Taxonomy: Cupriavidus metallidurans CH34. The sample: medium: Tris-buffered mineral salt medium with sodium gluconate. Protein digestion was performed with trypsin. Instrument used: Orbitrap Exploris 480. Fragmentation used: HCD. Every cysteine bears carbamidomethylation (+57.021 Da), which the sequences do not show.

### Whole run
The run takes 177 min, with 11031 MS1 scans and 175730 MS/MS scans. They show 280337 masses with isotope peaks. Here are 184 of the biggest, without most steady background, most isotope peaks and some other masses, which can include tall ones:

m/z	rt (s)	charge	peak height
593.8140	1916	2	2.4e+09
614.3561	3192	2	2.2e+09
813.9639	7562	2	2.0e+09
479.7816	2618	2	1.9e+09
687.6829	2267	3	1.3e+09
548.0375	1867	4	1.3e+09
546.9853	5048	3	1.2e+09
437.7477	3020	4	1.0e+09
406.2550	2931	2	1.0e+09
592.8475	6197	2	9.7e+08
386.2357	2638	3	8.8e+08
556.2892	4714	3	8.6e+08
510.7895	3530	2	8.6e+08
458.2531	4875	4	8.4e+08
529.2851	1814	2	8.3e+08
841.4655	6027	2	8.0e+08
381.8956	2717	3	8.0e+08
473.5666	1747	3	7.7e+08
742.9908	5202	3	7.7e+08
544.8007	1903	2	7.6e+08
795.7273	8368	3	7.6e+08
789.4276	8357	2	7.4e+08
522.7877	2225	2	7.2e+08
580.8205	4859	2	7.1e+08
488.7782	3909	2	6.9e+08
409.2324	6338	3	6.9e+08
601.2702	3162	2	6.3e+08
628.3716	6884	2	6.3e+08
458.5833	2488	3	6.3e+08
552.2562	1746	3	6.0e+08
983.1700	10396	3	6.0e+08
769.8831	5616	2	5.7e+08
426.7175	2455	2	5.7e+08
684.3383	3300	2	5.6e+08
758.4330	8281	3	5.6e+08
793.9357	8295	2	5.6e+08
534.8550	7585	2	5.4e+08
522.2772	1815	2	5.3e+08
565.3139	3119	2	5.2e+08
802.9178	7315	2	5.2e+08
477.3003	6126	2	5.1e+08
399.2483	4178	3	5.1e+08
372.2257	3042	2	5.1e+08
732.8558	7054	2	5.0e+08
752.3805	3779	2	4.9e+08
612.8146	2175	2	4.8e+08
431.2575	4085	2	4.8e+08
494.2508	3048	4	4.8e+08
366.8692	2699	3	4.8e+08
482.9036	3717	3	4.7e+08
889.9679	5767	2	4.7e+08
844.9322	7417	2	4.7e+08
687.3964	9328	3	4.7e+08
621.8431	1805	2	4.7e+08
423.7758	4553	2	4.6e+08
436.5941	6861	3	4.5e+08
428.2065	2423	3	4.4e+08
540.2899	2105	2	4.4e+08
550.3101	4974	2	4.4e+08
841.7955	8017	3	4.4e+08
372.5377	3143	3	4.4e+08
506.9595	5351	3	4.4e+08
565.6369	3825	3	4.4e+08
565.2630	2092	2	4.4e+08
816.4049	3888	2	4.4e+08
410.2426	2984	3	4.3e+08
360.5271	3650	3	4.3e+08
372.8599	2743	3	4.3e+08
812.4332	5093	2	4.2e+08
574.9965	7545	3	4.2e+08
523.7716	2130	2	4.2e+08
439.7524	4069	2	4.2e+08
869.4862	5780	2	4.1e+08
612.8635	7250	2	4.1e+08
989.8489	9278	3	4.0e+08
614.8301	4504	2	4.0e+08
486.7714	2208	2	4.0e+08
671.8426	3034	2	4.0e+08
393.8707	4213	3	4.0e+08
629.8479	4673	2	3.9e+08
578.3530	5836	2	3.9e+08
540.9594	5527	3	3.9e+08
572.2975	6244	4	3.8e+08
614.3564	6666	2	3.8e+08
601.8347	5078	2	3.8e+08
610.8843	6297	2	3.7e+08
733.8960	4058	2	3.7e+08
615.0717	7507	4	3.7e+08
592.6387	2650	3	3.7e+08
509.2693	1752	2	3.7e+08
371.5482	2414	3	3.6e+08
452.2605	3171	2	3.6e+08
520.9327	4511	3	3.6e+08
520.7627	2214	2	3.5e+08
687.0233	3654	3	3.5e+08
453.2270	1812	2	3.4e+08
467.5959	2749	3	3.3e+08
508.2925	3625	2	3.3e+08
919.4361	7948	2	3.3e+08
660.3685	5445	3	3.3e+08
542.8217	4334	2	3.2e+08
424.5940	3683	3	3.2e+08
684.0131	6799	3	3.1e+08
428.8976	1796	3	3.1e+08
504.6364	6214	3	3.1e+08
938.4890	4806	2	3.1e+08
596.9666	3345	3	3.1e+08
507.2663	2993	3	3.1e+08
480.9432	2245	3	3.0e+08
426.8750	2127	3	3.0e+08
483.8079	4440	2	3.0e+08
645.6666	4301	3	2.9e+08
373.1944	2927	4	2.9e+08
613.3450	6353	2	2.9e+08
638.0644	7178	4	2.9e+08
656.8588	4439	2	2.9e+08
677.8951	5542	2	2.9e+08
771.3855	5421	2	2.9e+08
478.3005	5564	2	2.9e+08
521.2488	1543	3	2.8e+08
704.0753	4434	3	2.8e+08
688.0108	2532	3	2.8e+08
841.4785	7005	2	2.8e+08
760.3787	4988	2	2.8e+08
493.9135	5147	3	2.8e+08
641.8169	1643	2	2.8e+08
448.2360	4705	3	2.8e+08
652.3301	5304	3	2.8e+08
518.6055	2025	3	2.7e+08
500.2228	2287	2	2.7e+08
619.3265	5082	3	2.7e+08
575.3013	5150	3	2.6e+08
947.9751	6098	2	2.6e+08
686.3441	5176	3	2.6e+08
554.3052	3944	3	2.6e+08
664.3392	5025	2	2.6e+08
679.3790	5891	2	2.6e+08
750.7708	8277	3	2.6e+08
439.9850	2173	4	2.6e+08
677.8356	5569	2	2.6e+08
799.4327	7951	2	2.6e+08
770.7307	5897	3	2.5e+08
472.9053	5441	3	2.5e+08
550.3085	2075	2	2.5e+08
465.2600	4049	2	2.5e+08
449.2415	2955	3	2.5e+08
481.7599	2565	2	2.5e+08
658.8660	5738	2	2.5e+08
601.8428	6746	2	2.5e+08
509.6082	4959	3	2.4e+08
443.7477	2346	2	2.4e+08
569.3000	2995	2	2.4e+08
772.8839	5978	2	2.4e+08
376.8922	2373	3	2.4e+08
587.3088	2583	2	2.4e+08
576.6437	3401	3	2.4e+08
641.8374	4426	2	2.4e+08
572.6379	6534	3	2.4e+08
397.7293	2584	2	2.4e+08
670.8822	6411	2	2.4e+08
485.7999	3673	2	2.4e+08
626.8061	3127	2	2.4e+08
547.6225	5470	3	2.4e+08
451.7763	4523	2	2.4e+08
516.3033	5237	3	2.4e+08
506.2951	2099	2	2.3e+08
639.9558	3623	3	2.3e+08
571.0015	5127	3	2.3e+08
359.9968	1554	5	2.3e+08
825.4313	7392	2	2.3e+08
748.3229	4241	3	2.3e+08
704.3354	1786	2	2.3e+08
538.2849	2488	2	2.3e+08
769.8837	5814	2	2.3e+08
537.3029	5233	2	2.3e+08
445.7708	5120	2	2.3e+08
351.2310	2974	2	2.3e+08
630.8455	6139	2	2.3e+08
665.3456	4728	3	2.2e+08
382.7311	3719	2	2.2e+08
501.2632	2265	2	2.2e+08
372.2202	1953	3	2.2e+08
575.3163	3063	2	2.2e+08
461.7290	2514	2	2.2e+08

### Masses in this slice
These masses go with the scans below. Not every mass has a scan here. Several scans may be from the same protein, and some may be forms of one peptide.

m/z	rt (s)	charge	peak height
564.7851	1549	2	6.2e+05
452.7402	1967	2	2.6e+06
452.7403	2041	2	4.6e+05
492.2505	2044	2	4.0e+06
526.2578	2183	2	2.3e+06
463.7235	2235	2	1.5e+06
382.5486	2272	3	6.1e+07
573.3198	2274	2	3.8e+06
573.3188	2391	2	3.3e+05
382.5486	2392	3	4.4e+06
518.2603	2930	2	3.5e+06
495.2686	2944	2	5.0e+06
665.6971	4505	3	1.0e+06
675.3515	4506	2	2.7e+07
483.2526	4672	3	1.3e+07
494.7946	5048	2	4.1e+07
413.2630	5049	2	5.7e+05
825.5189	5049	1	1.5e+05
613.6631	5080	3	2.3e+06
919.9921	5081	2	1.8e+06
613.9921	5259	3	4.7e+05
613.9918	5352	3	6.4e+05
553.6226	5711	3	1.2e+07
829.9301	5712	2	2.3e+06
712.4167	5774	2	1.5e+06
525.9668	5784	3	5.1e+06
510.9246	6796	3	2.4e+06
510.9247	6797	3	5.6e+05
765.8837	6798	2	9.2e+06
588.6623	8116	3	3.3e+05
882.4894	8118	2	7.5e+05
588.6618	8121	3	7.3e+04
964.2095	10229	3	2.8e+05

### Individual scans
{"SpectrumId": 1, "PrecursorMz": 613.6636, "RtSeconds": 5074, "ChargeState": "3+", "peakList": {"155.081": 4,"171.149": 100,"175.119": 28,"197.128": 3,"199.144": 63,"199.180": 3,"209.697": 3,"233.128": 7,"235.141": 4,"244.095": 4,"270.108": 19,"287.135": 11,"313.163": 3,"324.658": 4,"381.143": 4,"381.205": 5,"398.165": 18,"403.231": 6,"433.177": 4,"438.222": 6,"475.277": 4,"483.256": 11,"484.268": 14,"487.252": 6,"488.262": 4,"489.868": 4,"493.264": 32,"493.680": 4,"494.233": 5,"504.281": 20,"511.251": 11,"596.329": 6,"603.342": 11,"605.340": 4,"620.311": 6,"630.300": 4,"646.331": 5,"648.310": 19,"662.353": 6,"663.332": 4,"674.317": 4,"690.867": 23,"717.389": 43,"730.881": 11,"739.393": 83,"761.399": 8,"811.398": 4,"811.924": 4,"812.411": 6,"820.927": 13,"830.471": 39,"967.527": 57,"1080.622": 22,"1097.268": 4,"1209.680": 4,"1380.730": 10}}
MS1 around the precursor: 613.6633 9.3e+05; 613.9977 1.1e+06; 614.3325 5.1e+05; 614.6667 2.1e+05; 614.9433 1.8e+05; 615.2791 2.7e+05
Assignments: y1+ +R 175.119 | y3+ +VE 403.231 | y4+ +T 504.281 | y5+ +V 603.342 | y6+ +N 717.389 | y7+ +L 830.471 | y8+ +H 967.527 | y8++ 484.268 | y9+ +L 1080.622 | y11++ +DQ 662.353 | y12+ +G 1380.730 | y12++ 690.867 | y13++ +P 739.393 | y13+++ 493.264 | y14++ +Y 820.927 | b2+ +VV 199.144 | y2-NH3+ 287.135 | y4-NH3+ 487.252 | y10-NH3++ 596.329 | y13-NH3++ 730.881 | y14-H2O++ 811.924 | y14-NH3++ 812.411 | a2+ 171.149 | internal PG 155.081 | internal DQ 244.095 | internal PGD 270.108 | internal PGDQ 398.165 | internal DQLH 494.233 | internal PGDQL 511.251 | internal PGDQLH 648.310
Best hit: VVYPGDQLHLNVTVER
How sure: confident
Other candidates: none
From: 3-hydroxyacyl-[acyl-carrier-protein] dehydratase FabZ (fabZ, Q1LNE7)

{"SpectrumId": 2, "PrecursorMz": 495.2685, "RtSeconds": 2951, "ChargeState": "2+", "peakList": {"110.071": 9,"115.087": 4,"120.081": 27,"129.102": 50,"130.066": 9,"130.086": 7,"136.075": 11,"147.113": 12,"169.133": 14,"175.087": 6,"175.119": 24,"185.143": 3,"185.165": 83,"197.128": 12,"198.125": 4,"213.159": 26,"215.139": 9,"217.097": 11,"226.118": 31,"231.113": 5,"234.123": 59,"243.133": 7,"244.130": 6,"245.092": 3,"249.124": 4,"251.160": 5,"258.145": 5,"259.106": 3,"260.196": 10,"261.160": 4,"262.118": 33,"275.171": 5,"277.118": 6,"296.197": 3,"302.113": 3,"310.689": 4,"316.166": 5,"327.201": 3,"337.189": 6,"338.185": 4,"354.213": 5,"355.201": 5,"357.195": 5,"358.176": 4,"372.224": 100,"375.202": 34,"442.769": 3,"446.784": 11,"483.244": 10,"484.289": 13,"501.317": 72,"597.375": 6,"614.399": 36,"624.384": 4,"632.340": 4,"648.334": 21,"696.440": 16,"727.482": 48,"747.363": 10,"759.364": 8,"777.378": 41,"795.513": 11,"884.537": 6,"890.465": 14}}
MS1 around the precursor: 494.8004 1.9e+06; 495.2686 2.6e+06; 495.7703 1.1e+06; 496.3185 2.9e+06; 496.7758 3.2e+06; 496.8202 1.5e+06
Assignments: y1+ +K 147.113 | y2+ +Q 275.171 | y3+ +P 372.224 | y5+ +FE 648.334 | y6+ +E 777.378 | y7+ +L 890.465 | b2+ +VL 213.159 | y1-H2O+ 129.102 | y1-NH3+ 130.086 | y2-NH3+ 258.145 | y3-H2O+ 354.213 | y3-NH3+ 355.201 | y6-H2O+ 759.364 | a2+ 185.165 | immonium F 120.081
Best hit: VLEFEPQK
How sure: confident
Other candidates: none
From: 3-hydroxyacyl-[acyl-carrier-protein] dehydratase FabZ (fabZ, Q1LNE7)
Apparently also in the isolation window: NFLIPTKR (2+, m/z 494.80): y1+ 175.119 | b2+ 262.118 | b3+ 375.202 | y4+ 501.317 | y5+ 614.399 | y6+ 727.482

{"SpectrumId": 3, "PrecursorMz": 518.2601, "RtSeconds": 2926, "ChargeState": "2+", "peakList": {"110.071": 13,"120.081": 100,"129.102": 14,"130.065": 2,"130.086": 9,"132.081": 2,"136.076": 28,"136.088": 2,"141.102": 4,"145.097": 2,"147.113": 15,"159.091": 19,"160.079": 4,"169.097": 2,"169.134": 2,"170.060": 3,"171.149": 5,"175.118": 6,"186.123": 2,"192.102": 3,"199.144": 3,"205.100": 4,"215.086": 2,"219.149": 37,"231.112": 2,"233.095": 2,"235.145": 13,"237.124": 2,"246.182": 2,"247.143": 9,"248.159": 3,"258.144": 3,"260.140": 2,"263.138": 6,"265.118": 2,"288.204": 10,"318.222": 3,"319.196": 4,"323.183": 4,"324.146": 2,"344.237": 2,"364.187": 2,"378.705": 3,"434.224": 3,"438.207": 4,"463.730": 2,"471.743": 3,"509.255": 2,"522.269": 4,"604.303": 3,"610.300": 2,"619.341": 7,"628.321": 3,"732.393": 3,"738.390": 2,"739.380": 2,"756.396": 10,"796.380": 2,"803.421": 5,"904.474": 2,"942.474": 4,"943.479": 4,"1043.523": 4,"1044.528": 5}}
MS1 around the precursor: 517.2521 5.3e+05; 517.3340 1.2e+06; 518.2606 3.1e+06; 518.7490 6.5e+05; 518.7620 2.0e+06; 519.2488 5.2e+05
Assignments: y1+ +R 175.118 | y2+ +I 288.204 | y5++ +EID 323.183 | y6+ +S 732.393 | y7+ +A 803.421 | y8+ +T 904.474 | b2+ +MT 233.095 | y5-NH3+ 628.321 | b2-H2O+ 215.086 | a2+ 205.100 | prec-H2O++ 509.255
Best hit: MTASEIDIR
How sure: probable
Other candidates: none
From: 3-hydroxyacyl-[acyl-carrier-protein] dehydratase FabZ (fabZ, Q1LNE7)

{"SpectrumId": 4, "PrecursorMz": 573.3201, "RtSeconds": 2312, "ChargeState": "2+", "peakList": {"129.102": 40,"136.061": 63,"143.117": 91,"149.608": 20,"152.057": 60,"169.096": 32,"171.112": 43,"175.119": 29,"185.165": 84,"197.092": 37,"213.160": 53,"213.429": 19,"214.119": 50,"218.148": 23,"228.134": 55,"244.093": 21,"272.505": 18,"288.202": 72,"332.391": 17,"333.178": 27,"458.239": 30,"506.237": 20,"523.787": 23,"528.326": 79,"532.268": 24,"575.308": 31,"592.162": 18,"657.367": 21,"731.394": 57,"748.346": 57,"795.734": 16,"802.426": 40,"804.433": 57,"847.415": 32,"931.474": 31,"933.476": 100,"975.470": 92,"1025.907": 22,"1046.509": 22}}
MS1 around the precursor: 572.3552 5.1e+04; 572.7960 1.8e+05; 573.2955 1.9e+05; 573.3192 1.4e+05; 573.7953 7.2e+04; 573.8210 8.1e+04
Compared with scan 2, this peptide measures about 156.10 Da heavier. Recurring here: that scan's b2+. Moved by the same mass: that scan's y3+ to 528.326 (y4+ here), y5+ to 804.433 (y6+ here), y6+ to 933.476 (y7+ here).
Assignments: y1+ +R 175.119 | y4+ +PQK 528.326 | y5+ +E 657.367 | y6+ +F 804.433 | y7+ +E 933.476 | y8++ +L 523.787 | b2+ +VL 213.160 | y7-H2O++ 458.239 | a2+ 185.165
Best hit: VLEFEPQKR
How sure: confident
Other candidates: none
From: 3-hydroxyacyl-[acyl-carrier-protein] dehydratase FabZ (fabZ, Q1LNE7)
Apparently also in the isolation window: AVGAVTDEDLR (2+, m/z 573.29): b2+ 171.112 | b3+ 228.134 | y2+ 288.202 | y4+ 532.268 | y6+ 748.346 | y7+ 847.415 | y9+ 975.470

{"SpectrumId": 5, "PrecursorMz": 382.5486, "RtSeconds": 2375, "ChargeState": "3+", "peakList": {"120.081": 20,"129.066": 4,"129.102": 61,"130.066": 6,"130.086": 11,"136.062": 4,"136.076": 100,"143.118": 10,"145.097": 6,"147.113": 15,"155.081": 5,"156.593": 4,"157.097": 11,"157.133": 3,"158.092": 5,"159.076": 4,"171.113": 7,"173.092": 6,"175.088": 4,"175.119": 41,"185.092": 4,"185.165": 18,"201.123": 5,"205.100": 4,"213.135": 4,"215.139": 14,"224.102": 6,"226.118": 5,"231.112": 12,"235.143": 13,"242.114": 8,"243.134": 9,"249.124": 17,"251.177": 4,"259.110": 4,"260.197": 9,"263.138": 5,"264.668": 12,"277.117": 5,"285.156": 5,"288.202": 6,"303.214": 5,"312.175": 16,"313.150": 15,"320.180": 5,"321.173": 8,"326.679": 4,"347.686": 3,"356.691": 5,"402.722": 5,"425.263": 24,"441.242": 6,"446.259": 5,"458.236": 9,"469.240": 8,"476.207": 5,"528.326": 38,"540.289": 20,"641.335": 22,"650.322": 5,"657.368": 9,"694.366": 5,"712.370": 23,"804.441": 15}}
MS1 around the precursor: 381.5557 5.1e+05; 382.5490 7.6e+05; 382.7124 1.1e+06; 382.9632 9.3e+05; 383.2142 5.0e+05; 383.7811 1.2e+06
Same neutral mass as scan 4, at another charge. The peaks in common include scan 4's y1+, y4+, y5+ and y6+.
Assignments: y1+ +R 175.119 | y2+ +K 303.214 | y4+ +PQ 528.326 | y4++ 264.668 | y5+ +E 657.368 | y6+ +F 804.441 | y6++ 402.722 | y1-NH3+ 158.092 | y5-H2O++ 320.180 | y7-H2O++ 458.236 | a2+ 185.165 | immonium F 120.081
Best hit: VLEFEPQKR
How sure: confident
Other candidates: none
From: 3-hydroxyacyl-[acyl-carrier-protein] dehydratase FabZ (fabZ, Q1LNE7)

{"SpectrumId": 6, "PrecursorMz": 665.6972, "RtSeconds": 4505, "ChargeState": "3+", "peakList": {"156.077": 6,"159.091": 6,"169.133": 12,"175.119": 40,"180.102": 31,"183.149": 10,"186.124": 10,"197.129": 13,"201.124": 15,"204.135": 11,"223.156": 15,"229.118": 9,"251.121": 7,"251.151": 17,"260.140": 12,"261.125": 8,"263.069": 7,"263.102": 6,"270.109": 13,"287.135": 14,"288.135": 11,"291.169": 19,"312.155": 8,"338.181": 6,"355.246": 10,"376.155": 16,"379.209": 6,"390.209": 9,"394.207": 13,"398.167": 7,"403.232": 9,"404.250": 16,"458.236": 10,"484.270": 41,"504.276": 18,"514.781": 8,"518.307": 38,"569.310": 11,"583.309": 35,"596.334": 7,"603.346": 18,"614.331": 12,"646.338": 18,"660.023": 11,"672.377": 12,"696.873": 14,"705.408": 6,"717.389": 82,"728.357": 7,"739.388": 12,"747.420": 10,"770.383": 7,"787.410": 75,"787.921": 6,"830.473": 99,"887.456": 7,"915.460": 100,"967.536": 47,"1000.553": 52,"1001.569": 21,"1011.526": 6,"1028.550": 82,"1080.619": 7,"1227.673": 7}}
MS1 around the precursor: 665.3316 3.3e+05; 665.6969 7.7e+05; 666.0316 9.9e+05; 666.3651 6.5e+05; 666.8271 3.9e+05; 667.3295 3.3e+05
Relative to scan 1, the neutral mass is about 156.10 Da heavier. The peaks in common include scan 1's y4+, y5+, y6+, y7+, y8+, y8++, y9+ and y13++. Shifted by that mass: that scan's b2+ to 355.246 (b3+ here).
Assignments: y1+ +R 175.119 | y3+ +VE 403.232 | y4+ +T 504.276 | y5+ +V 603.346 | y6+ +N 717.389 | y7+ +L 830.473 | y8+ +H 967.536 | y8++ 484.270 | y9+ +L 1080.619 | y13++ 739.388 | b3+ +RVV 355.246 | b4+ +Y 518.307 | b6+ +PG 672.377 | b7+ +D 787.410 | b7++ 394.207 | b8+ +Q 915.460 | b8++ 458.236 | b9+ +L 1028.550 | b9++ 514.781 | b10++ +H 583.309 | b12++ +LN 696.873 | y2-NH3+ 287.135 | y10-NH3++ 596.334 | b7-NH3+ 770.383 | b9-NH3+ 1011.526 | b14-H2O++ 787.921 | a9+ 1000.553 | prec-NH3+++ 660.023 | internal VT 201.124 | internal LH-CO 223.156 | internal VE 229.118 | internal LH 251.151 | internal YP 261.125 | internal PGD 270.109 | internal QLH 379.209 | internal PGDQ 398.167
Best hit: RVVYPGDQLHLNVTVER
How sure: confident
Other candidates: none
From: 3-hydroxyacyl-[acyl-carrier-protein] dehydratase FabZ (fabZ, Q1LNE7)

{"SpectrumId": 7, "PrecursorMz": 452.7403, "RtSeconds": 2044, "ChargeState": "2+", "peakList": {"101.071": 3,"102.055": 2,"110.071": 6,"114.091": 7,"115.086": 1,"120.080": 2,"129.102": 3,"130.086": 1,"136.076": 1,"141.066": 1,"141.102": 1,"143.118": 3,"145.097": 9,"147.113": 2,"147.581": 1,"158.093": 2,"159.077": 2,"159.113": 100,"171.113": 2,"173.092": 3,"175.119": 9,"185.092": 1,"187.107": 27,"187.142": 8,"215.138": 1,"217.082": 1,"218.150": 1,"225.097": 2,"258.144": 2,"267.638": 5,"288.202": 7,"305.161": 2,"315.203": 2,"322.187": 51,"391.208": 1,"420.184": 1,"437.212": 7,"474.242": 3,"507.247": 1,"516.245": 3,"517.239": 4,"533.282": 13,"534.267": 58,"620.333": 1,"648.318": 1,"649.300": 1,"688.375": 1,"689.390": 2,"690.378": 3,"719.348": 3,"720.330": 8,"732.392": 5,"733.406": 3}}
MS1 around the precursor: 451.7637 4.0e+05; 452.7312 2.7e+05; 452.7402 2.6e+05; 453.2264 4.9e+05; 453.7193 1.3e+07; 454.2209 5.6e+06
Relative to scan 3, this peptide measures about 131.04 Da lighter. Recurring here: that scan's y1+, y2+ and y6+.
Assignments: y1+ +R 175.119 | y2+ +I 288.202 | y6+ 732.392 | b2+ +TA 173.092 | y1-NH3+ 158.093 | a2+ 145.097 | immonium E 102.055
Best hit: TASEIDIR
How sure: likely
Other candidates: none
From: 3-hydroxyacyl-[acyl-carrier-protein] dehydratase FabZ (fabZ, Q1LNE7), if the peptide is right

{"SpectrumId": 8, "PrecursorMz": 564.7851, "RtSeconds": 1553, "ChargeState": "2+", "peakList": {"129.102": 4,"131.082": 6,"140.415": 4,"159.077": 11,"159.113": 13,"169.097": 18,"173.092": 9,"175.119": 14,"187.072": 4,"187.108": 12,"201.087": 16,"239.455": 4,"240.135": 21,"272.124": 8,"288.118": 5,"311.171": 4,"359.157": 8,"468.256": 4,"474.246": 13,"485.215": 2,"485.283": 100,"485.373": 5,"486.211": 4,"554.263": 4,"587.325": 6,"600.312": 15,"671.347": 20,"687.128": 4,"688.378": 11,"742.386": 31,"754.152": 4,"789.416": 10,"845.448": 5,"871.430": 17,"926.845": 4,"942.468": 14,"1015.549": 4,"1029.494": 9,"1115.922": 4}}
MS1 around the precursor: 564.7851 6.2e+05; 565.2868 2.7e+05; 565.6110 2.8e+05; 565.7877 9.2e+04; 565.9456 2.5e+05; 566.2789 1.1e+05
Assignments: y1+ +R 175.119 | y5+ 485.283 | y6+ +D 600.312 | y7+ +A 671.347 | y8+ +A 742.386 | y9+ +E 871.430 | y10+ +A 942.468 | y11+ +S 1029.494 | b2+ +VS 187.108 | y5-NH3+ 468.256 | b2-H2O+ 169.097 | b3-H2O+ 240.135 | a2+ 159.113 | internal SA-CO 131.082 | internal SA 159.077 | internal AE-CO 173.092 | internal AD 187.072 | internal AE 201.087 | internal AEA 272.124 | internal SAE 288.118 | internal PAAA 311.171 | internal SAEA 359.157
Best hit: VSAEAADPAAAR
How sure: confident
Other candidates: none
From: D-Alanyl-D-alanine carboxypeptidase, S13 family (dacB, Q1LR32)

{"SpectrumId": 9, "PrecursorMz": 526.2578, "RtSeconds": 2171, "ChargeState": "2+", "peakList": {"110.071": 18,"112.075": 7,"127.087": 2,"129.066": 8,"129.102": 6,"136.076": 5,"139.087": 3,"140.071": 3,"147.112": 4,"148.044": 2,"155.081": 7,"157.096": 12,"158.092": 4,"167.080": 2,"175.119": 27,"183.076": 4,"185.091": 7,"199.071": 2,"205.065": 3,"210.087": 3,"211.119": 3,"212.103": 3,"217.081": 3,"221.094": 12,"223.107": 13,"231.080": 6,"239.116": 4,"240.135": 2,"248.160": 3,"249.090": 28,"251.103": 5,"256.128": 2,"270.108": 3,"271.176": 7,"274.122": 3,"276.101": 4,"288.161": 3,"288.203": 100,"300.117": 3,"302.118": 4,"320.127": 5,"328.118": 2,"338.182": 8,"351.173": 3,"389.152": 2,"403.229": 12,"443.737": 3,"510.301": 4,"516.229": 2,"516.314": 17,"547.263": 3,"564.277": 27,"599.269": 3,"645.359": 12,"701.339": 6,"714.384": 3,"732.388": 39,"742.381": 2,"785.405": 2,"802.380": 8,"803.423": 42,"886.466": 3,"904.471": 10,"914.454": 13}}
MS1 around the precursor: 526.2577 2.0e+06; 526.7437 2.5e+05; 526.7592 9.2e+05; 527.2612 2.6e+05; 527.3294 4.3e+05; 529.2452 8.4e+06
Relative to scan 3, this peptide measures about 16.00 Da heavier. The peaks in common include scan 3's y1+, y2+, y6+, y7+ and y8+. Moved by the same mass: that scan's b2+ to 249.090.
Assignments: y1+ +R 175.119 | y2+ +I 288.203 | y3+ +D 403.229 | y4+ +I 516.314 | y5+ +E 645.359 | y6+ +S 732.388 | y7+ +A 803.423 | y8+ +T 904.471 | b2+ +M[Oxidation]T 249.090 | b3+ +A 320.127 | y1-NH3+ 158.092 | y2-NH3+ 271.176 | y6-H2O+ 714.384 | y8-H2O+ 886.466 | y8-H2O++ 443.737 | b2-CH4SO+ 185.091 | b2-H2O+ 231.080 | b3-CH4SO+ 256.128 | b3-H2O+ 302.118 | b4-H2O+ 389.152 | a2+ 221.094 | internal SE-H2O 199.071 | internal SE 217.081
Best hit: M[Oxidation]TASEIDIR
How sure: confident
Other candidates: none
From: 3-hydroxyacyl-[acyl-carrier-protein] dehydratase FabZ (fabZ, Q1LNE7)

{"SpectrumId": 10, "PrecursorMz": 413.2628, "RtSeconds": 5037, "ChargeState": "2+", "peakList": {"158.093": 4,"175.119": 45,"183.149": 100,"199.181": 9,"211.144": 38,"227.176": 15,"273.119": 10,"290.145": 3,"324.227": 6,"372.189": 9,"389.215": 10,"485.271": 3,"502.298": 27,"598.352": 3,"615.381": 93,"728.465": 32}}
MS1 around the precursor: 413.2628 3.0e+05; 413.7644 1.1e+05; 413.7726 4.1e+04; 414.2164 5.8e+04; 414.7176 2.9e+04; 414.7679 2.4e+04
Assignments: y1+ +R 175.119 | y2+ +D 290.145 | y3+ +V 389.215 | y4+ +L 502.298 | y5+ +L 615.381 | y6+ +I 728.465 | b2+ +PI 211.144 | b3+ +L 324.227 | y1-NH3+ 158.093 | y2-NH3+ 273.119 | y3-NH3+ 372.189 | y4-NH3+ 485.271 | y5-NH3+ 598.352 | a2+ 183.149 | internal IL-CO 199.181 | internal IL 227.176
Best hit: PILLVDR
How sure: confident
Other candidates: none
From: 3-hydroxyacyl-[acyl-carrier-protein] dehydratase FabZ (fabZ, Q1LNE7)

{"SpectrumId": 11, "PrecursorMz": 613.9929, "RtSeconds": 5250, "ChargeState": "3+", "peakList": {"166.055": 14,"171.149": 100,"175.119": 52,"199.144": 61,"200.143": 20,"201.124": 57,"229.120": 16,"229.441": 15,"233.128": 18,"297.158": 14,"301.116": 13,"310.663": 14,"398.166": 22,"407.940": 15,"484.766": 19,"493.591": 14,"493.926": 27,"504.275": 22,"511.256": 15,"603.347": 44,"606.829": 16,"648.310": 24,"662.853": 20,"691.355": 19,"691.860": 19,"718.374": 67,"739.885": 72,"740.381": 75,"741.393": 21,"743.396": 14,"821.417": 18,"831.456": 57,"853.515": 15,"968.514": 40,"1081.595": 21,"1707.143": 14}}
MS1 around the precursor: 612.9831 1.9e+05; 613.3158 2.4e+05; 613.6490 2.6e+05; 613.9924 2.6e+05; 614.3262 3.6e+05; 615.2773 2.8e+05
Compared with scan 1, this peptide measures about 0.99 Da heavier. The peaks in common include that scan's b2+, y1+, y4+ and y5+. Moved by the same mass, divided by the ion's charge: that scan's y6+ to 718.374, y7+ to 831.456, y8+ to 968.514, y8++ to 484.766, y9+ to 1081.595.
Assignments: y1+ +R 175.119 | y4+ +TVE 504.275 | y5+ +V 603.347 | y6+ +N[Deamidated] 718.374 | y7+ +L 831.456 | y8+ +H 968.514 | y8++ 484.766 | y9+ +L 1081.595 | y11++ +DQ 662.853 | y12++ +G 691.355 | y13++ +P 739.885 | y13+++ 493.591 | y14++ +Y 821.417 | b2+ +VV 199.144 | a2+ 171.149 | internal VT 201.124 | internal LN[Deamidated] 229.120 | internal GDQ 301.116 | internal PGDQ 398.166 | internal PGDQLH 648.310 | y12++ isotope 691.860 | y13++ isotope 740.381
Best hit: VVYPGDQLHLN[Deamidated]VTVER
How sure: confident
Other candidates: none
From: 3-hydroxyacyl-[acyl-carrier-protein] dehydratase FabZ (fabZ, Q1LNE7)

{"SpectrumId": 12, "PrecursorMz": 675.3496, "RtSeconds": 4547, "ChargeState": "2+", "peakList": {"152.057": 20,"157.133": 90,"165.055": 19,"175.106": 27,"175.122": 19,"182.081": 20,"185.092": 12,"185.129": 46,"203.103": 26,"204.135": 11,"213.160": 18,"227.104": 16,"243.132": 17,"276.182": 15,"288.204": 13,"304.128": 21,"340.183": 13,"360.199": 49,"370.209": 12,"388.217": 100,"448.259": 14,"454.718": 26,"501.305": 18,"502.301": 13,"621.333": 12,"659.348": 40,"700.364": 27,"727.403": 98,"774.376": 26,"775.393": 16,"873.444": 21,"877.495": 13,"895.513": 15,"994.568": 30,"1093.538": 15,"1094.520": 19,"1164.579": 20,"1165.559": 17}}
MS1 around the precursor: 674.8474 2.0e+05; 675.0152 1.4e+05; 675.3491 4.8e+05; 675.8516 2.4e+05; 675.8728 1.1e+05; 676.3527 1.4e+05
Assignments: y1+ +R 175.122 | y3+ +GQ 360.199 | y6+ +ALD 659.348 | y7+ +D 774.376 | y8+ +V 873.444 | y10+ +GY 1093.538 | y11+ +A 1164.579 | b2+ +AL 185.129 | a2+ 157.133
Best hit: ALAGYVDALDGQR isolated at M+1
How sure: confident
Other candidates: none
From: D-Alanyl-D-alanine carboxypeptidase, S13 family (dacB, Q1LR32)

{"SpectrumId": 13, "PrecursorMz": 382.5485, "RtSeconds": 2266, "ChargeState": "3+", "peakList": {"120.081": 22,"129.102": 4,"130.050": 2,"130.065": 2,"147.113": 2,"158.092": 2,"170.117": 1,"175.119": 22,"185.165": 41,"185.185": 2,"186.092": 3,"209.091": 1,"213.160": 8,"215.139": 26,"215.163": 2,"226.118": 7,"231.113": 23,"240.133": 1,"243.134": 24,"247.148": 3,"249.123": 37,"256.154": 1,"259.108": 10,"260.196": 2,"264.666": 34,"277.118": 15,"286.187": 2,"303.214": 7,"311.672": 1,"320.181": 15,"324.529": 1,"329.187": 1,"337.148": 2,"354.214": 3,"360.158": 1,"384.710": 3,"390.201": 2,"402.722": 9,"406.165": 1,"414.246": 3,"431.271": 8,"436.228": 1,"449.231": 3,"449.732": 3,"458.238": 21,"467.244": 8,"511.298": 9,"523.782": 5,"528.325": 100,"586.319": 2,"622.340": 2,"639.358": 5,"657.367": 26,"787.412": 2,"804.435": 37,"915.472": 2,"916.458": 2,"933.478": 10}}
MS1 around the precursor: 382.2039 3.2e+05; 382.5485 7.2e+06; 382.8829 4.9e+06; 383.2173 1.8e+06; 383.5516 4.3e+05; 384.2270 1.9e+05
The same precursor as scan 5, but 2 min earlier. The peaks in common include scan 5's y1+, y2+, y4+, y4++, y5+, y6+ and y6++.
Assignments: y1+ +R 175.119 | y2+ +K 303.214 | y3+ +Q 431.271 | y4+ +P 528.325 | y4++ 264.666 | y5+ +E 657.367 | y5++ 329.187 | y6+ +F 804.435 | y6++ 402.722 | y7+ +E 933.478 | y7++ 467.244 | y8++ +L 523.782 | b2+ +VL 213.160 | y1-NH3+ 158.092 | y2-NH3+ 286.187 | y3-NH3+ 414.246 | y4-NH3+ 511.298 | y4-NH3++ 256.154 | y5-H2O+ 639.358 | y5-H2O++ 320.181 | y6-NH3+ 787.412 | y7-H2O+ 915.472 | y7-NH3+ 916.458 | y7-H2O++ 458.238 | a2+ 185.165 | internal LE-CO 215.139 | internal PQ 226.118 | internal LE 243.134 | internal EF-CO 249.123 | internal EF-H2O 259.108 | internal EF 277.118 | internal PQK 354.214 | internal LEF 390.201 | immonium F 120.081
Best hit: VLEFEPQKR
How sure: confident
Other candidates: none
From: 3-hydroxyacyl-[acyl-carrier-protein] dehydratase FabZ (fabZ, Q1LNE7)

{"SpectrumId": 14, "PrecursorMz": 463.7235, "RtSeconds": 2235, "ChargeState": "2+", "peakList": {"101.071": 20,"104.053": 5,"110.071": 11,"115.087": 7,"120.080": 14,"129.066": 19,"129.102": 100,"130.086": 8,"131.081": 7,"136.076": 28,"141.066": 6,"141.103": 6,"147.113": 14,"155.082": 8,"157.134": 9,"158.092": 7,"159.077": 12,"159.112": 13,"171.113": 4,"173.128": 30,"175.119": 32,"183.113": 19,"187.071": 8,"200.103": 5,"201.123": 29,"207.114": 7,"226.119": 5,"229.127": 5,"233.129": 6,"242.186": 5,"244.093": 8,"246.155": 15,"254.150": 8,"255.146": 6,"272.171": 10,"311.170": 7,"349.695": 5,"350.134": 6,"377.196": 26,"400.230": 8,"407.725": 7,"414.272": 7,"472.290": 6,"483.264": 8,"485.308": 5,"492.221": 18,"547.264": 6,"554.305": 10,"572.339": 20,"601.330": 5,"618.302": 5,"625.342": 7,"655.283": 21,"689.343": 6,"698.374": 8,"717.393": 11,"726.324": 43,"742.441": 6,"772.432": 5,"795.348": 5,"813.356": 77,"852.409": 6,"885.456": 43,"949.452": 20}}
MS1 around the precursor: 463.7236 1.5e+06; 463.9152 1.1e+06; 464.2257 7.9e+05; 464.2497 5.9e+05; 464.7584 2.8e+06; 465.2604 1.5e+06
Assignments: y1+ +R 175.119 | y2+ +A 246.155 | y3+ +M 377.196 | y4+ +D 492.221 | y5+ +Y 655.283 | y6+ +A 726.324 | y7+ +S 813.356 | b2+ +IS 201.123 | y1-NH3+ 158.092 | y2-NH3+ 229.127 | y7-H2O+ 795.348 | b2-H2O+ 183.113 | b3-H2O+ 254.150 | a2+ 173.128 | internal SA-CO 131.081 | internal SA-H2O 141.066 | internal SA 159.077 | internal AYD 350.134 | immonium M 104.053 | immonium Y 136.076
Best hit: ISAYDMAR
How sure: confident
Other candidates: none
From: D-Alanyl-D-alanine carboxypeptidase, S13 family (dacB, Q1LR32)
Apparently also in the isolation window: AGALKPYAAM[Oxidation]QPR (3+, m/z 463.92): b2+ 129.066 | b3+ 200.103 | y2+ 272.171 | y3+ 400.230 | y4+ 547.264 | y5+ 618.302 | y6+ 689.343 | b8+ 772.432 | y8+ 949.452

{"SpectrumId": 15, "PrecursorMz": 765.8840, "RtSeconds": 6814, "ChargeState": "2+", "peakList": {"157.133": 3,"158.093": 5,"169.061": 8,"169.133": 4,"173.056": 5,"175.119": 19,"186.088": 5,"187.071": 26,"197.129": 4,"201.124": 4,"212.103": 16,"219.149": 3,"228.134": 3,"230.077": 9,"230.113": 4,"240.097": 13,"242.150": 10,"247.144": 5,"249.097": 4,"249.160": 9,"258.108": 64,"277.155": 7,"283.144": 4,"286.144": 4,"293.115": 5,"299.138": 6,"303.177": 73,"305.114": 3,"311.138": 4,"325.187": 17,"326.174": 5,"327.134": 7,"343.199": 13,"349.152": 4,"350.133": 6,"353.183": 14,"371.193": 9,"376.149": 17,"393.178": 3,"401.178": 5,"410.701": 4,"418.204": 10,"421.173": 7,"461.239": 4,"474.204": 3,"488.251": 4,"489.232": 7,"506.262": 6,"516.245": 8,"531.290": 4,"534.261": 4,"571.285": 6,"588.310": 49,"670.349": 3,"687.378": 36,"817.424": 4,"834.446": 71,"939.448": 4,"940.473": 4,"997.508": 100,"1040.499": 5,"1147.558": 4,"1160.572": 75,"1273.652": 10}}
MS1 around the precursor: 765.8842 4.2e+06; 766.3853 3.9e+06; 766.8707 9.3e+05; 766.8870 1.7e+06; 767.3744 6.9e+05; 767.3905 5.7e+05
Assignments: y1+ +R 175.119 | y3+ +GA 303.177 | y4+ +D 418.204 | y5+ +I 531.290 | y6+ +G 588.310 | y7+ +V 687.378 | y8+ +F 834.446 | y9+ +Y 997.508 | y10+ +Y 1160.572 | y11+ +L 1273.652 | b2+ +EG 187.071 | b3+ +A 258.108 | b4+ +L 371.193 | y1-NH3+ 158.093 | y4-NH3+ 401.178 | y6-NH3+ 571.285 | y7-NH3+ 670.349 | y8-NH3+ 817.424 | b2-H2O+ 169.061 | b3-H2O+ 240.097 | b4-H2O+ 353.183 | b5-H2O+ 516.245 | a3+ 230.113 | a4+ 343.199 | internal DG 173.056 | internal FV-CO 219.149 | internal GAL 242.150 | internal FV 247.144 | internal LY-CO 249.160 | internal LY 277.155 | internal YF-CO 283.144 | internal YY-CO 299.138 | internal YF 311.138 | internal YY 327.134 | internal YYF 474.204
Best hit: EGALYYFVGIDGAR
How sure: confident
Other candidates: none
From: 3-hydroxyacyl-[acyl-carrier-protein] dehydratase FabZ (fabZ, Q1LNE7)

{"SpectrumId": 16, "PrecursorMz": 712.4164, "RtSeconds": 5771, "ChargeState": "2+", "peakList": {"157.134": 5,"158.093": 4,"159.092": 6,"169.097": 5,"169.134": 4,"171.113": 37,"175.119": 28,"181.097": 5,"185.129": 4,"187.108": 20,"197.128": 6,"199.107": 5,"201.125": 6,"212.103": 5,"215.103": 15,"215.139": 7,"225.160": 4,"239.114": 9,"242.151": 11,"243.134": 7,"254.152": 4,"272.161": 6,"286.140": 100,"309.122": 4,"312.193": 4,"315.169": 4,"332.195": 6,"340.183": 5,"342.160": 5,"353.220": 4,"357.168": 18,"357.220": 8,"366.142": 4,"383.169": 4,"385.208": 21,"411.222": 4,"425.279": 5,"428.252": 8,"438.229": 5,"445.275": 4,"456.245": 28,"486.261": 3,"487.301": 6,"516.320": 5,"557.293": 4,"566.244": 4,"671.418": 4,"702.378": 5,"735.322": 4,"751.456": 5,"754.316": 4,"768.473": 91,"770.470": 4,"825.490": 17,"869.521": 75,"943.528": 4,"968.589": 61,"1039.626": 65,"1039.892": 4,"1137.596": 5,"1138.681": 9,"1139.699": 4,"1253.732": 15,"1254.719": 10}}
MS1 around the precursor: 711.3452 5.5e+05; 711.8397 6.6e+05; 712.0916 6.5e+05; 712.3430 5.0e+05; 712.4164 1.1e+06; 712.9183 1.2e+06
Assignments: y1+ +R 175.119 | y4+ +AQL 487.301 | y6+ +AL 671.418 | y7+ +P 768.473 | y8+ +T 869.521 | y9+ +V 968.589 | y10+ +A 1039.626 | y12+ +DV 1253.732 | b2+ +AV 171.113 | b3+ +D 286.140 | b4+ +V 385.208 | b5+ +A 456.245 | y1-NH3+ 158.093 | a5+ 428.252 | internal AL-CO 157.134 | internal PA 169.097 | internal TP-H2O 181.097 | internal AL 185.129 | internal VD-CO 187.108 | internal TP 199.107 | internal VT 201.125 | internal VD 215.103 | internal QL 242.151 | internal AVT-H2O 254.152 | internal AVT 272.161 | internal PALA 353.220
Best hit: AVDVAVTPALAQLR
How sure: confident
Other candidates: none
From: D-Alanyl-D-alanine carboxypeptidase, S13 family (dacB, Q1LR32)

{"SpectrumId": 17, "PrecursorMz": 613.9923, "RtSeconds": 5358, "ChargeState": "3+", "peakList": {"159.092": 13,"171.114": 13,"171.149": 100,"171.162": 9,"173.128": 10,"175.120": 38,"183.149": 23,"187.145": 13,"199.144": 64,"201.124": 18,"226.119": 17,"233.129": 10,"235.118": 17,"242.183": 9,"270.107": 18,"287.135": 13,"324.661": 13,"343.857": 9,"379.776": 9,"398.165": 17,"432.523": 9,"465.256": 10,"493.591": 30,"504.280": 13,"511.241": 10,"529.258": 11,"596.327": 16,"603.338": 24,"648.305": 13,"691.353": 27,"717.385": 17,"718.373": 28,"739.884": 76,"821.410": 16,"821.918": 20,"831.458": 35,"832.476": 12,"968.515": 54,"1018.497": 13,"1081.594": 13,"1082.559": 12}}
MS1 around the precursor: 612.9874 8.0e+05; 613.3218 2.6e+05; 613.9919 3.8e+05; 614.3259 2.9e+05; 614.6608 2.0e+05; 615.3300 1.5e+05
Same precursor as scan 11, but 2 min later. Shared peaks include that scan's y6+, y7+, y8+, y9+, y12++, y13++, y13+++ and y14++.
Assignments: y1+ +R 175.120 | y4+ +TVE 504.280 | y5+ +V 603.338 | y6+ +N[Deamidated] 718.373 | y7+ +L 831.458 | y8+ +H 968.515 | y9+ +L 1081.594 | y12++ +GDQ 691.353 | y13++ +P 739.884 | y13+++ 493.591 | y14++ +Y 821.410 | b2+ +VV 199.144 | y2-NH3+ 287.135 | y10-H2O++ 596.327 | a2+ 171.149 | internal VT-CO 173.128 | internal VT 201.124 | internal PGD 270.107 | internal PGDQ 398.165 | y14++ isotope 821.918
Best hit: VVYPGDQLHLN[Deamidated]VTVER
How sure: confident
Other candidates: none
From: 3-hydroxyacyl-[acyl-carrier-protein] dehydratase FabZ (fabZ, Q1LNE7)

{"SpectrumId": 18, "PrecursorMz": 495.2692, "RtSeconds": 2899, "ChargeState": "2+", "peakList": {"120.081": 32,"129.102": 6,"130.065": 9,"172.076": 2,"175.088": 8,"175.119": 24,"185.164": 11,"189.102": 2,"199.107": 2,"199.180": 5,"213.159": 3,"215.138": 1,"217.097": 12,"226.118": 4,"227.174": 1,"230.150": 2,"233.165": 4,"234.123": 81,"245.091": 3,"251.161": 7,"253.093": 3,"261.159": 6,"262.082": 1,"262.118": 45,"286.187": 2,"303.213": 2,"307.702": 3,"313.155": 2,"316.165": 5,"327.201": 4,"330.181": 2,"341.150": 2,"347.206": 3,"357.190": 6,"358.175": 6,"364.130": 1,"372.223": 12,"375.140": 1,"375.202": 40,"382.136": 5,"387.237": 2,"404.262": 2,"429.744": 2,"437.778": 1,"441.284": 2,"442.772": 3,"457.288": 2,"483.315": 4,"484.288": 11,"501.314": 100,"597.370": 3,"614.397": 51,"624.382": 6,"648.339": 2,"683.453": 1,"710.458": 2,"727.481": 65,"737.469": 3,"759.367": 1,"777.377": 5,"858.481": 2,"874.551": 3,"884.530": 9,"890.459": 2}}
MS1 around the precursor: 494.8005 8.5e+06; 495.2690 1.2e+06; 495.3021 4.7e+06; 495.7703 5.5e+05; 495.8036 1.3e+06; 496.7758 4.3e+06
Same precursor as scan 2. The peaks in common include that scan's b2+, y3+, y5+, y6+ and y7+.
Assignments: y3+ +PQK 372.223 | y5+ +FE 648.339 | y6+ +E 777.377 | y7+ +L 890.459 | b2+ +VL 213.159 | y1-H2O+ 129.102 | y6-H2O+ 759.367 | a2+ 185.164 | immonium F 120.081
Best hit: VLEFEPQK
How sure: probable
Other candidates: none
From: 3-hydroxyacyl-[acyl-carrier-protein] dehydratase FabZ (fabZ, Q1LNE7)
Apparently also in the isolation window: NFLIPTKR (2+, m/z 494.80): y1+ 175.119 | b2+ 262.118 | y2+ 303.213 | b3+ 375.202 | y3+ 404.262 | y4+ 501.314 | y5+ 614.397 | y6+ 727.481 | y7+ 874.551

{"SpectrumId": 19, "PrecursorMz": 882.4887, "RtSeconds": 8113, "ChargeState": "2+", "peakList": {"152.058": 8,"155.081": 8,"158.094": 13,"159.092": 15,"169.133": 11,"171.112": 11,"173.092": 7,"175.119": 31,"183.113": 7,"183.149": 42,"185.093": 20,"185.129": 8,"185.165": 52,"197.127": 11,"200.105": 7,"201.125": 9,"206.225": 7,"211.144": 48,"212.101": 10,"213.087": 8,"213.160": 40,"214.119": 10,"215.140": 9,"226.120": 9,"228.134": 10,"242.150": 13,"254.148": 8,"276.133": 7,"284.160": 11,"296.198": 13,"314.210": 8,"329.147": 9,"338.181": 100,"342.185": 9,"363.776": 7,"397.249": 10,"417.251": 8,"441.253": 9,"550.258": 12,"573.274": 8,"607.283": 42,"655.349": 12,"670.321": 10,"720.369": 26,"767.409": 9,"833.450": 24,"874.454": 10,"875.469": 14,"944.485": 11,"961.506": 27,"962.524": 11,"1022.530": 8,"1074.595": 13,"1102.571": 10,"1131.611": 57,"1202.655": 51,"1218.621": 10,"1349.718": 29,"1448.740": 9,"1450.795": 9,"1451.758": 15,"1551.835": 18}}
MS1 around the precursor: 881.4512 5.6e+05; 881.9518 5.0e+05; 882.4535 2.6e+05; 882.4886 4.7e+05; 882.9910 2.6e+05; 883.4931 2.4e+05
Assignments: y1+ +R 175.119 | y2+ +Y 338.181 | y4+ +PD 550.258 | y5+ +G 607.283 | y6+ +L 720.369 | y7+ +L 833.450 | y8+ +Q 961.506 | y9+ +L 1074.595 | y10+ +G 1131.611 | y11+ +A 1202.655 | y12+ +F 1349.718 | y14+ +TT 1551.835 | b2+ +LV 213.160 | b3+ +T 314.210 | y1-NH3+ 158.094 | y8-NH3+ 944.485 | y14-H2O++ 767.409 | b3-H2O+ 296.198 | b4-H2O+ 397.249 | a2+ 185.165 | internal GP 155.081 | internal GL 171.112 | internal VT-H2O 183.113 | internal PD-CO 185.093 | internal VT 201.125 | internal PD 213.087 | internal LQ 242.150 | internal FAG 276.133
Best hit: LVTTFAGLQLLGPDYR
How sure: confident
Other candidates: none
From: D-Alanyl-D-alanine carboxypeptidase, S13 family (dacB, Q1LR32)

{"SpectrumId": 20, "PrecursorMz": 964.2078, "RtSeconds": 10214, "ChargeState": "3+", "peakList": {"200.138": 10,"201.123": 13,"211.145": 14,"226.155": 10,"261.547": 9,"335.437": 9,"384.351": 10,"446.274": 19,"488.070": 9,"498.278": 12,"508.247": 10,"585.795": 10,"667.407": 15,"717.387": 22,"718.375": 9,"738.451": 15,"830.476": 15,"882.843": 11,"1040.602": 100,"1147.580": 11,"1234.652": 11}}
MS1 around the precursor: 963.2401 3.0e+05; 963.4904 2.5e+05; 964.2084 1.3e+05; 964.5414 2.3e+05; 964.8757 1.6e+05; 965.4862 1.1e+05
Assignments: y4+ 446.274 | y7+ +GVD 717.387 | y8+ +L 830.476 | y10+ +PI 1040.602 | b6+ 667.407 | b7+ +A 738.451 | internal SL 201.123 | internal LP 211.145
Best hit: LLQQALASNVGPVLMDSLPILGVDGTLR
How sure: possible
Other candidates: none
From: D-Alanyl-D-alanine carboxypeptidase, S13 family (dacB, Q1LR32), if the peptide is right

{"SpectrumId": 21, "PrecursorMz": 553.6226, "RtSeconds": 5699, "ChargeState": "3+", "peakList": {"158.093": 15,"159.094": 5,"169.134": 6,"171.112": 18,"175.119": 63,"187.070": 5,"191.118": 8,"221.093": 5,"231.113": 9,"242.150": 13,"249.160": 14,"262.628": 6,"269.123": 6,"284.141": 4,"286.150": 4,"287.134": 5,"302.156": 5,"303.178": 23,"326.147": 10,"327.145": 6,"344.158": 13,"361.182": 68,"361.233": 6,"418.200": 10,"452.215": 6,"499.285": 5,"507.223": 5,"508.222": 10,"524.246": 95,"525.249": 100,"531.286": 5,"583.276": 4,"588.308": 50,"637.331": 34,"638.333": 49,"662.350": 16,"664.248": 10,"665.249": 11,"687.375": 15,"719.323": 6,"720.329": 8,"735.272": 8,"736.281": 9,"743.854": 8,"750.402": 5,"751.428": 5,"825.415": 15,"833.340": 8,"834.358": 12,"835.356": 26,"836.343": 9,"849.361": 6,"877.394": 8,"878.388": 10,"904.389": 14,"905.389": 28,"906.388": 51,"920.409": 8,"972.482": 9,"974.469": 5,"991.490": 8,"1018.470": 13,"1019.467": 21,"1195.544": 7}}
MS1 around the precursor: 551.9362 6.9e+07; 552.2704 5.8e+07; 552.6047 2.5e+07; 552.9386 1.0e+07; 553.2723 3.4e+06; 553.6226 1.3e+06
Compared with scan 15, the neutral mass is about 128.09 Da heavier. Shared peaks include scan 15's y1+, y3+, y4+, y5+, y6+ and y7+. Shifted by that mass: that scan's b4+ to 499.285 (b5+ here).
Assignments: y1+ +R 175.119 | y3+ +GA 303.178 | y4+ +D 418.200 | y5+ +I 531.286 | y6+ +G 588.308 | y7+ +V 687.375 | y11++ 637.331 | b5+ 499.285 | b6+ +Y 662.350 | b7+ +Y 825.415 | b8+ +F 972.482 | y1-NH3+ 158.093 | y3-NH3+ 286.150 | internal GAL 242.150 | y1-NH3+ isotope 159.094
Best hit: KEGALYYFVGIDGAR
How sure: confident
Other candidates: none
From: 3-hydroxyacyl-[acyl-carrier-protein] dehydratase FabZ (fabZ, Q1LNE7)

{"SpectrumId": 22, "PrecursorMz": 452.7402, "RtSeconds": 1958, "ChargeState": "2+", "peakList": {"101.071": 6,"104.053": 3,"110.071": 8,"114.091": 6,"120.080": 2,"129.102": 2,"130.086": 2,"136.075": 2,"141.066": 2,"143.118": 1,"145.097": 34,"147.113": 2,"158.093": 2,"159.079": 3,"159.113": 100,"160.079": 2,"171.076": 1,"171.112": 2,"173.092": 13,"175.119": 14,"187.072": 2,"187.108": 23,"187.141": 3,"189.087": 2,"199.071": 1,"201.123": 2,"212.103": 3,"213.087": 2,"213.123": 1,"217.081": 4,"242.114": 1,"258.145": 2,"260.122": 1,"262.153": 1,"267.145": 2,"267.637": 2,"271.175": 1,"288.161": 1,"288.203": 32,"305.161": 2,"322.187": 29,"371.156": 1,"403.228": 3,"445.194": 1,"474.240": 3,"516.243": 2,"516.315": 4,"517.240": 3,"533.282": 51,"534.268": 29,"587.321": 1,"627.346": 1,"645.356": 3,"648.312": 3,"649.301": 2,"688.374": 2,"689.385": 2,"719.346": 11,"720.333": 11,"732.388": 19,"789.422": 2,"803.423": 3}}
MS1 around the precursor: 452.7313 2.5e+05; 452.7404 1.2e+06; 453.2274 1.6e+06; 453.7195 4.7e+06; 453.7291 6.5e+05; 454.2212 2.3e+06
Compared with scan 3, this peptide measures about 131.04 Da lighter. Shared peaks include that scan's y1+, y2+, y6+ and y7+.
Assignments: y1+ +R 175.119 | y2+ +I 288.203 | y3+ +D 403.228 | y4+ +I 516.315 | y5+ +E 645.356 | y6+ +S 732.388 | y7+ +A 803.423 | b2+ +TA 173.092 | b3+ +S 260.122 | y1-NH3+ 158.093 | y2-NH3+ 271.175 | y5-H2O+ 627.346 | b3-H2O+ 242.114 | b4-H2O+ 371.156 | a2+ 145.097 | internal SEID 445.194
Best hit: TASEIDIR
How sure: confident
Other candidates: none
From: 3-hydroxyacyl-[acyl-carrier-protein] dehydratase FabZ (fabZ, Q1LNE7)
Apparently also in the isolation window: SVADPNFR (2+, m/z 453.23): b2+ 187.108 | b3+ 258.145 | y2+ 322.187 | y4+ 533.282 | y5+ 648.312 | y6+ 719.346

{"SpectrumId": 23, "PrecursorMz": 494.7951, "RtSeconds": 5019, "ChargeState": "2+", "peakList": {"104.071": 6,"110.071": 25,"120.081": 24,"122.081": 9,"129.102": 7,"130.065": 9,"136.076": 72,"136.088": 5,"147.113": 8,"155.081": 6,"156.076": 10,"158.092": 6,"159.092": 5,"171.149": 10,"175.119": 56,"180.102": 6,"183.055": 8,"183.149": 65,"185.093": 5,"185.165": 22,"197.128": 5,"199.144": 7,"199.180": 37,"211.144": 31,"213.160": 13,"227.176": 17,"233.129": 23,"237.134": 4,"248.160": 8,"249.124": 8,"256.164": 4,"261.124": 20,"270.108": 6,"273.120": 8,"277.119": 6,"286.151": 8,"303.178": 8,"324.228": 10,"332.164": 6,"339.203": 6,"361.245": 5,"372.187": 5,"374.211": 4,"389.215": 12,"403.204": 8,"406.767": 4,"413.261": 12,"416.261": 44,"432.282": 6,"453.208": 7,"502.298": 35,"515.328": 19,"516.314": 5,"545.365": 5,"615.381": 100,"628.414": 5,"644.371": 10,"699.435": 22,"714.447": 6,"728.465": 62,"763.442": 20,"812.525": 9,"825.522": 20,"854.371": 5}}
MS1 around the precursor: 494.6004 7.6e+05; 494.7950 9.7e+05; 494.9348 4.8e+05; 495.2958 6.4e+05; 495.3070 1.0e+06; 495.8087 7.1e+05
Relative to scan 10, this peptide measures about 163.06 Da heavier. The two peak together, so the shorter may have broken off the longer in the ion source. Recurring here: that scan's y1+, y3+, y4+, y5+ and y6+. Shifted by that mass: scan 10's b2+ to 374.211 (b3+ here).
Assignments: y1+ +R 175.119 | y3+ +VD 389.215 | y4+ +L 502.298 | y5+ +L 615.381 | y6+ +I 728.465 | y7+ +P 825.522 | y7++ 413.261 | b2+ +YP 261.124 | b3+ +I 374.211 | b6+ +LLV 699.435 | y1-NH3+ 158.092 | y2-NH3+ 273.120 | y3-NH3+ 372.187 | a2+ 233.129 | internal PI-CO 183.149 | internal LV-CO 185.165 | internal PI 211.144 | internal LV 213.160 | internal PIL 324.228 | immonium Y 136.076
Best hit: YPILLVDR
How sure: confident
Other candidates: none
From: 3-hydroxyacyl-[acyl-carrier-protein] dehydratase FabZ (fabZ, Q1LNE7)
Apparently also in the isolation window: ILM[Oxidation]ALALTK (2+, m/z 495.31): y1+ 147.113 | b2+ 227.176 | y2+ 248.160 | y3+ 361.245 | y4+ 432.282 | y5+ 545.365 | y7+ 763.442

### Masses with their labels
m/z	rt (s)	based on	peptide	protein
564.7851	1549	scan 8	VSAEAADPAAAR	dacB
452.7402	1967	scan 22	TASEIDIR	fabZ
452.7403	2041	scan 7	TASEIDIR (uncertain)	fabZ, if the peptide is right
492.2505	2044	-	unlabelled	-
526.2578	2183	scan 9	M[Oxidation]TASEIDIR	fabZ
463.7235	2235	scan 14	ISAYDMAR	dacB
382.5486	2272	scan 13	VLEFEPQKR	fabZ
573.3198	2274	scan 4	VLEFEPQKR	fabZ
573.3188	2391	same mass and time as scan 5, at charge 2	VLEFEPQKR	fabZ
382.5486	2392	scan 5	VLEFEPQKR	fabZ
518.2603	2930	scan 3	MTASEIDIR	fabZ
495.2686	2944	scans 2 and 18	VLEFEPQK	fabZ
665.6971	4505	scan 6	RVVYPGDQLHLNVTVER	fabZ
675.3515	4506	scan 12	ALAGYVDALDGQR isolated at M+1	dacB
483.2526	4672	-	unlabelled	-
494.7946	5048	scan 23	YPILLVDR	fabZ
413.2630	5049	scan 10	PILLVDR	fabZ
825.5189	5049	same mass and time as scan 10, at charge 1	PILLVDR	fabZ
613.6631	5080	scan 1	VVYPGDQLHLNVTVER	fabZ
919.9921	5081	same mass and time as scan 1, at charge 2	VVYPGDQLHLNVTVER	fabZ
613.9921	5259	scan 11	VVYPGDQLHLN[Deamidated]VTVER	fabZ
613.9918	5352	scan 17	VVYPGDQLHLN[Deamidated]VTVER	fabZ
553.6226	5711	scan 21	KEGALYYFVGIDGAR	fabZ
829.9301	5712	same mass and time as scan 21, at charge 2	KEGALYYFVGIDGAR	fabZ
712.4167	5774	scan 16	AVDVAVTPALAQLR	dacB
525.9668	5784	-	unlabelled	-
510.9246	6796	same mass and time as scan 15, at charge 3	EGALYYFVGIDGAR	fabZ
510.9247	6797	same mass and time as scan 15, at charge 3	EGALYYFVGIDGAR	fabZ
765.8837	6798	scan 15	EGALYYFVGIDGAR	fabZ
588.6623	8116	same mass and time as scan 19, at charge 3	LVTTFAGLQLLGPDYR	dacB
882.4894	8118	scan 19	LVTTFAGLQLLGPDYR	dacB
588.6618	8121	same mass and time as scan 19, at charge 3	LVTTFAGLQLLGPDYR	dacB
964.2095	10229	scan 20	LLQQALASNVGPVLMDSLPILGVDGTLR (uncertain)	dacB, if the peptide is right

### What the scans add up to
- Scans 1, 2, 3, 4, 5, 6, 9, 10, 11, 13, 15, 17, 18, 21, 22 and 23: 10 peptides of 3-hydroxyacyl-[acyl-carrier-protein] dehydratase FabZ (fabZ, Q1LNE7). These scans cover residues 1-9, 19-35, 84-98 and 101-117 of its 150 residues. Scan 7 may belong here too.
- Scans 8, 12, 14, 16 and 19: 5 peptides of D-Alanyl-D-alanine carboxypeptidase, S13 family (dacB, Q1LR32). These scans cover residues 50-61, 112-127, 233-246, 416-423 and 475-487 of its 518 residues. Scan 20 may belong here too.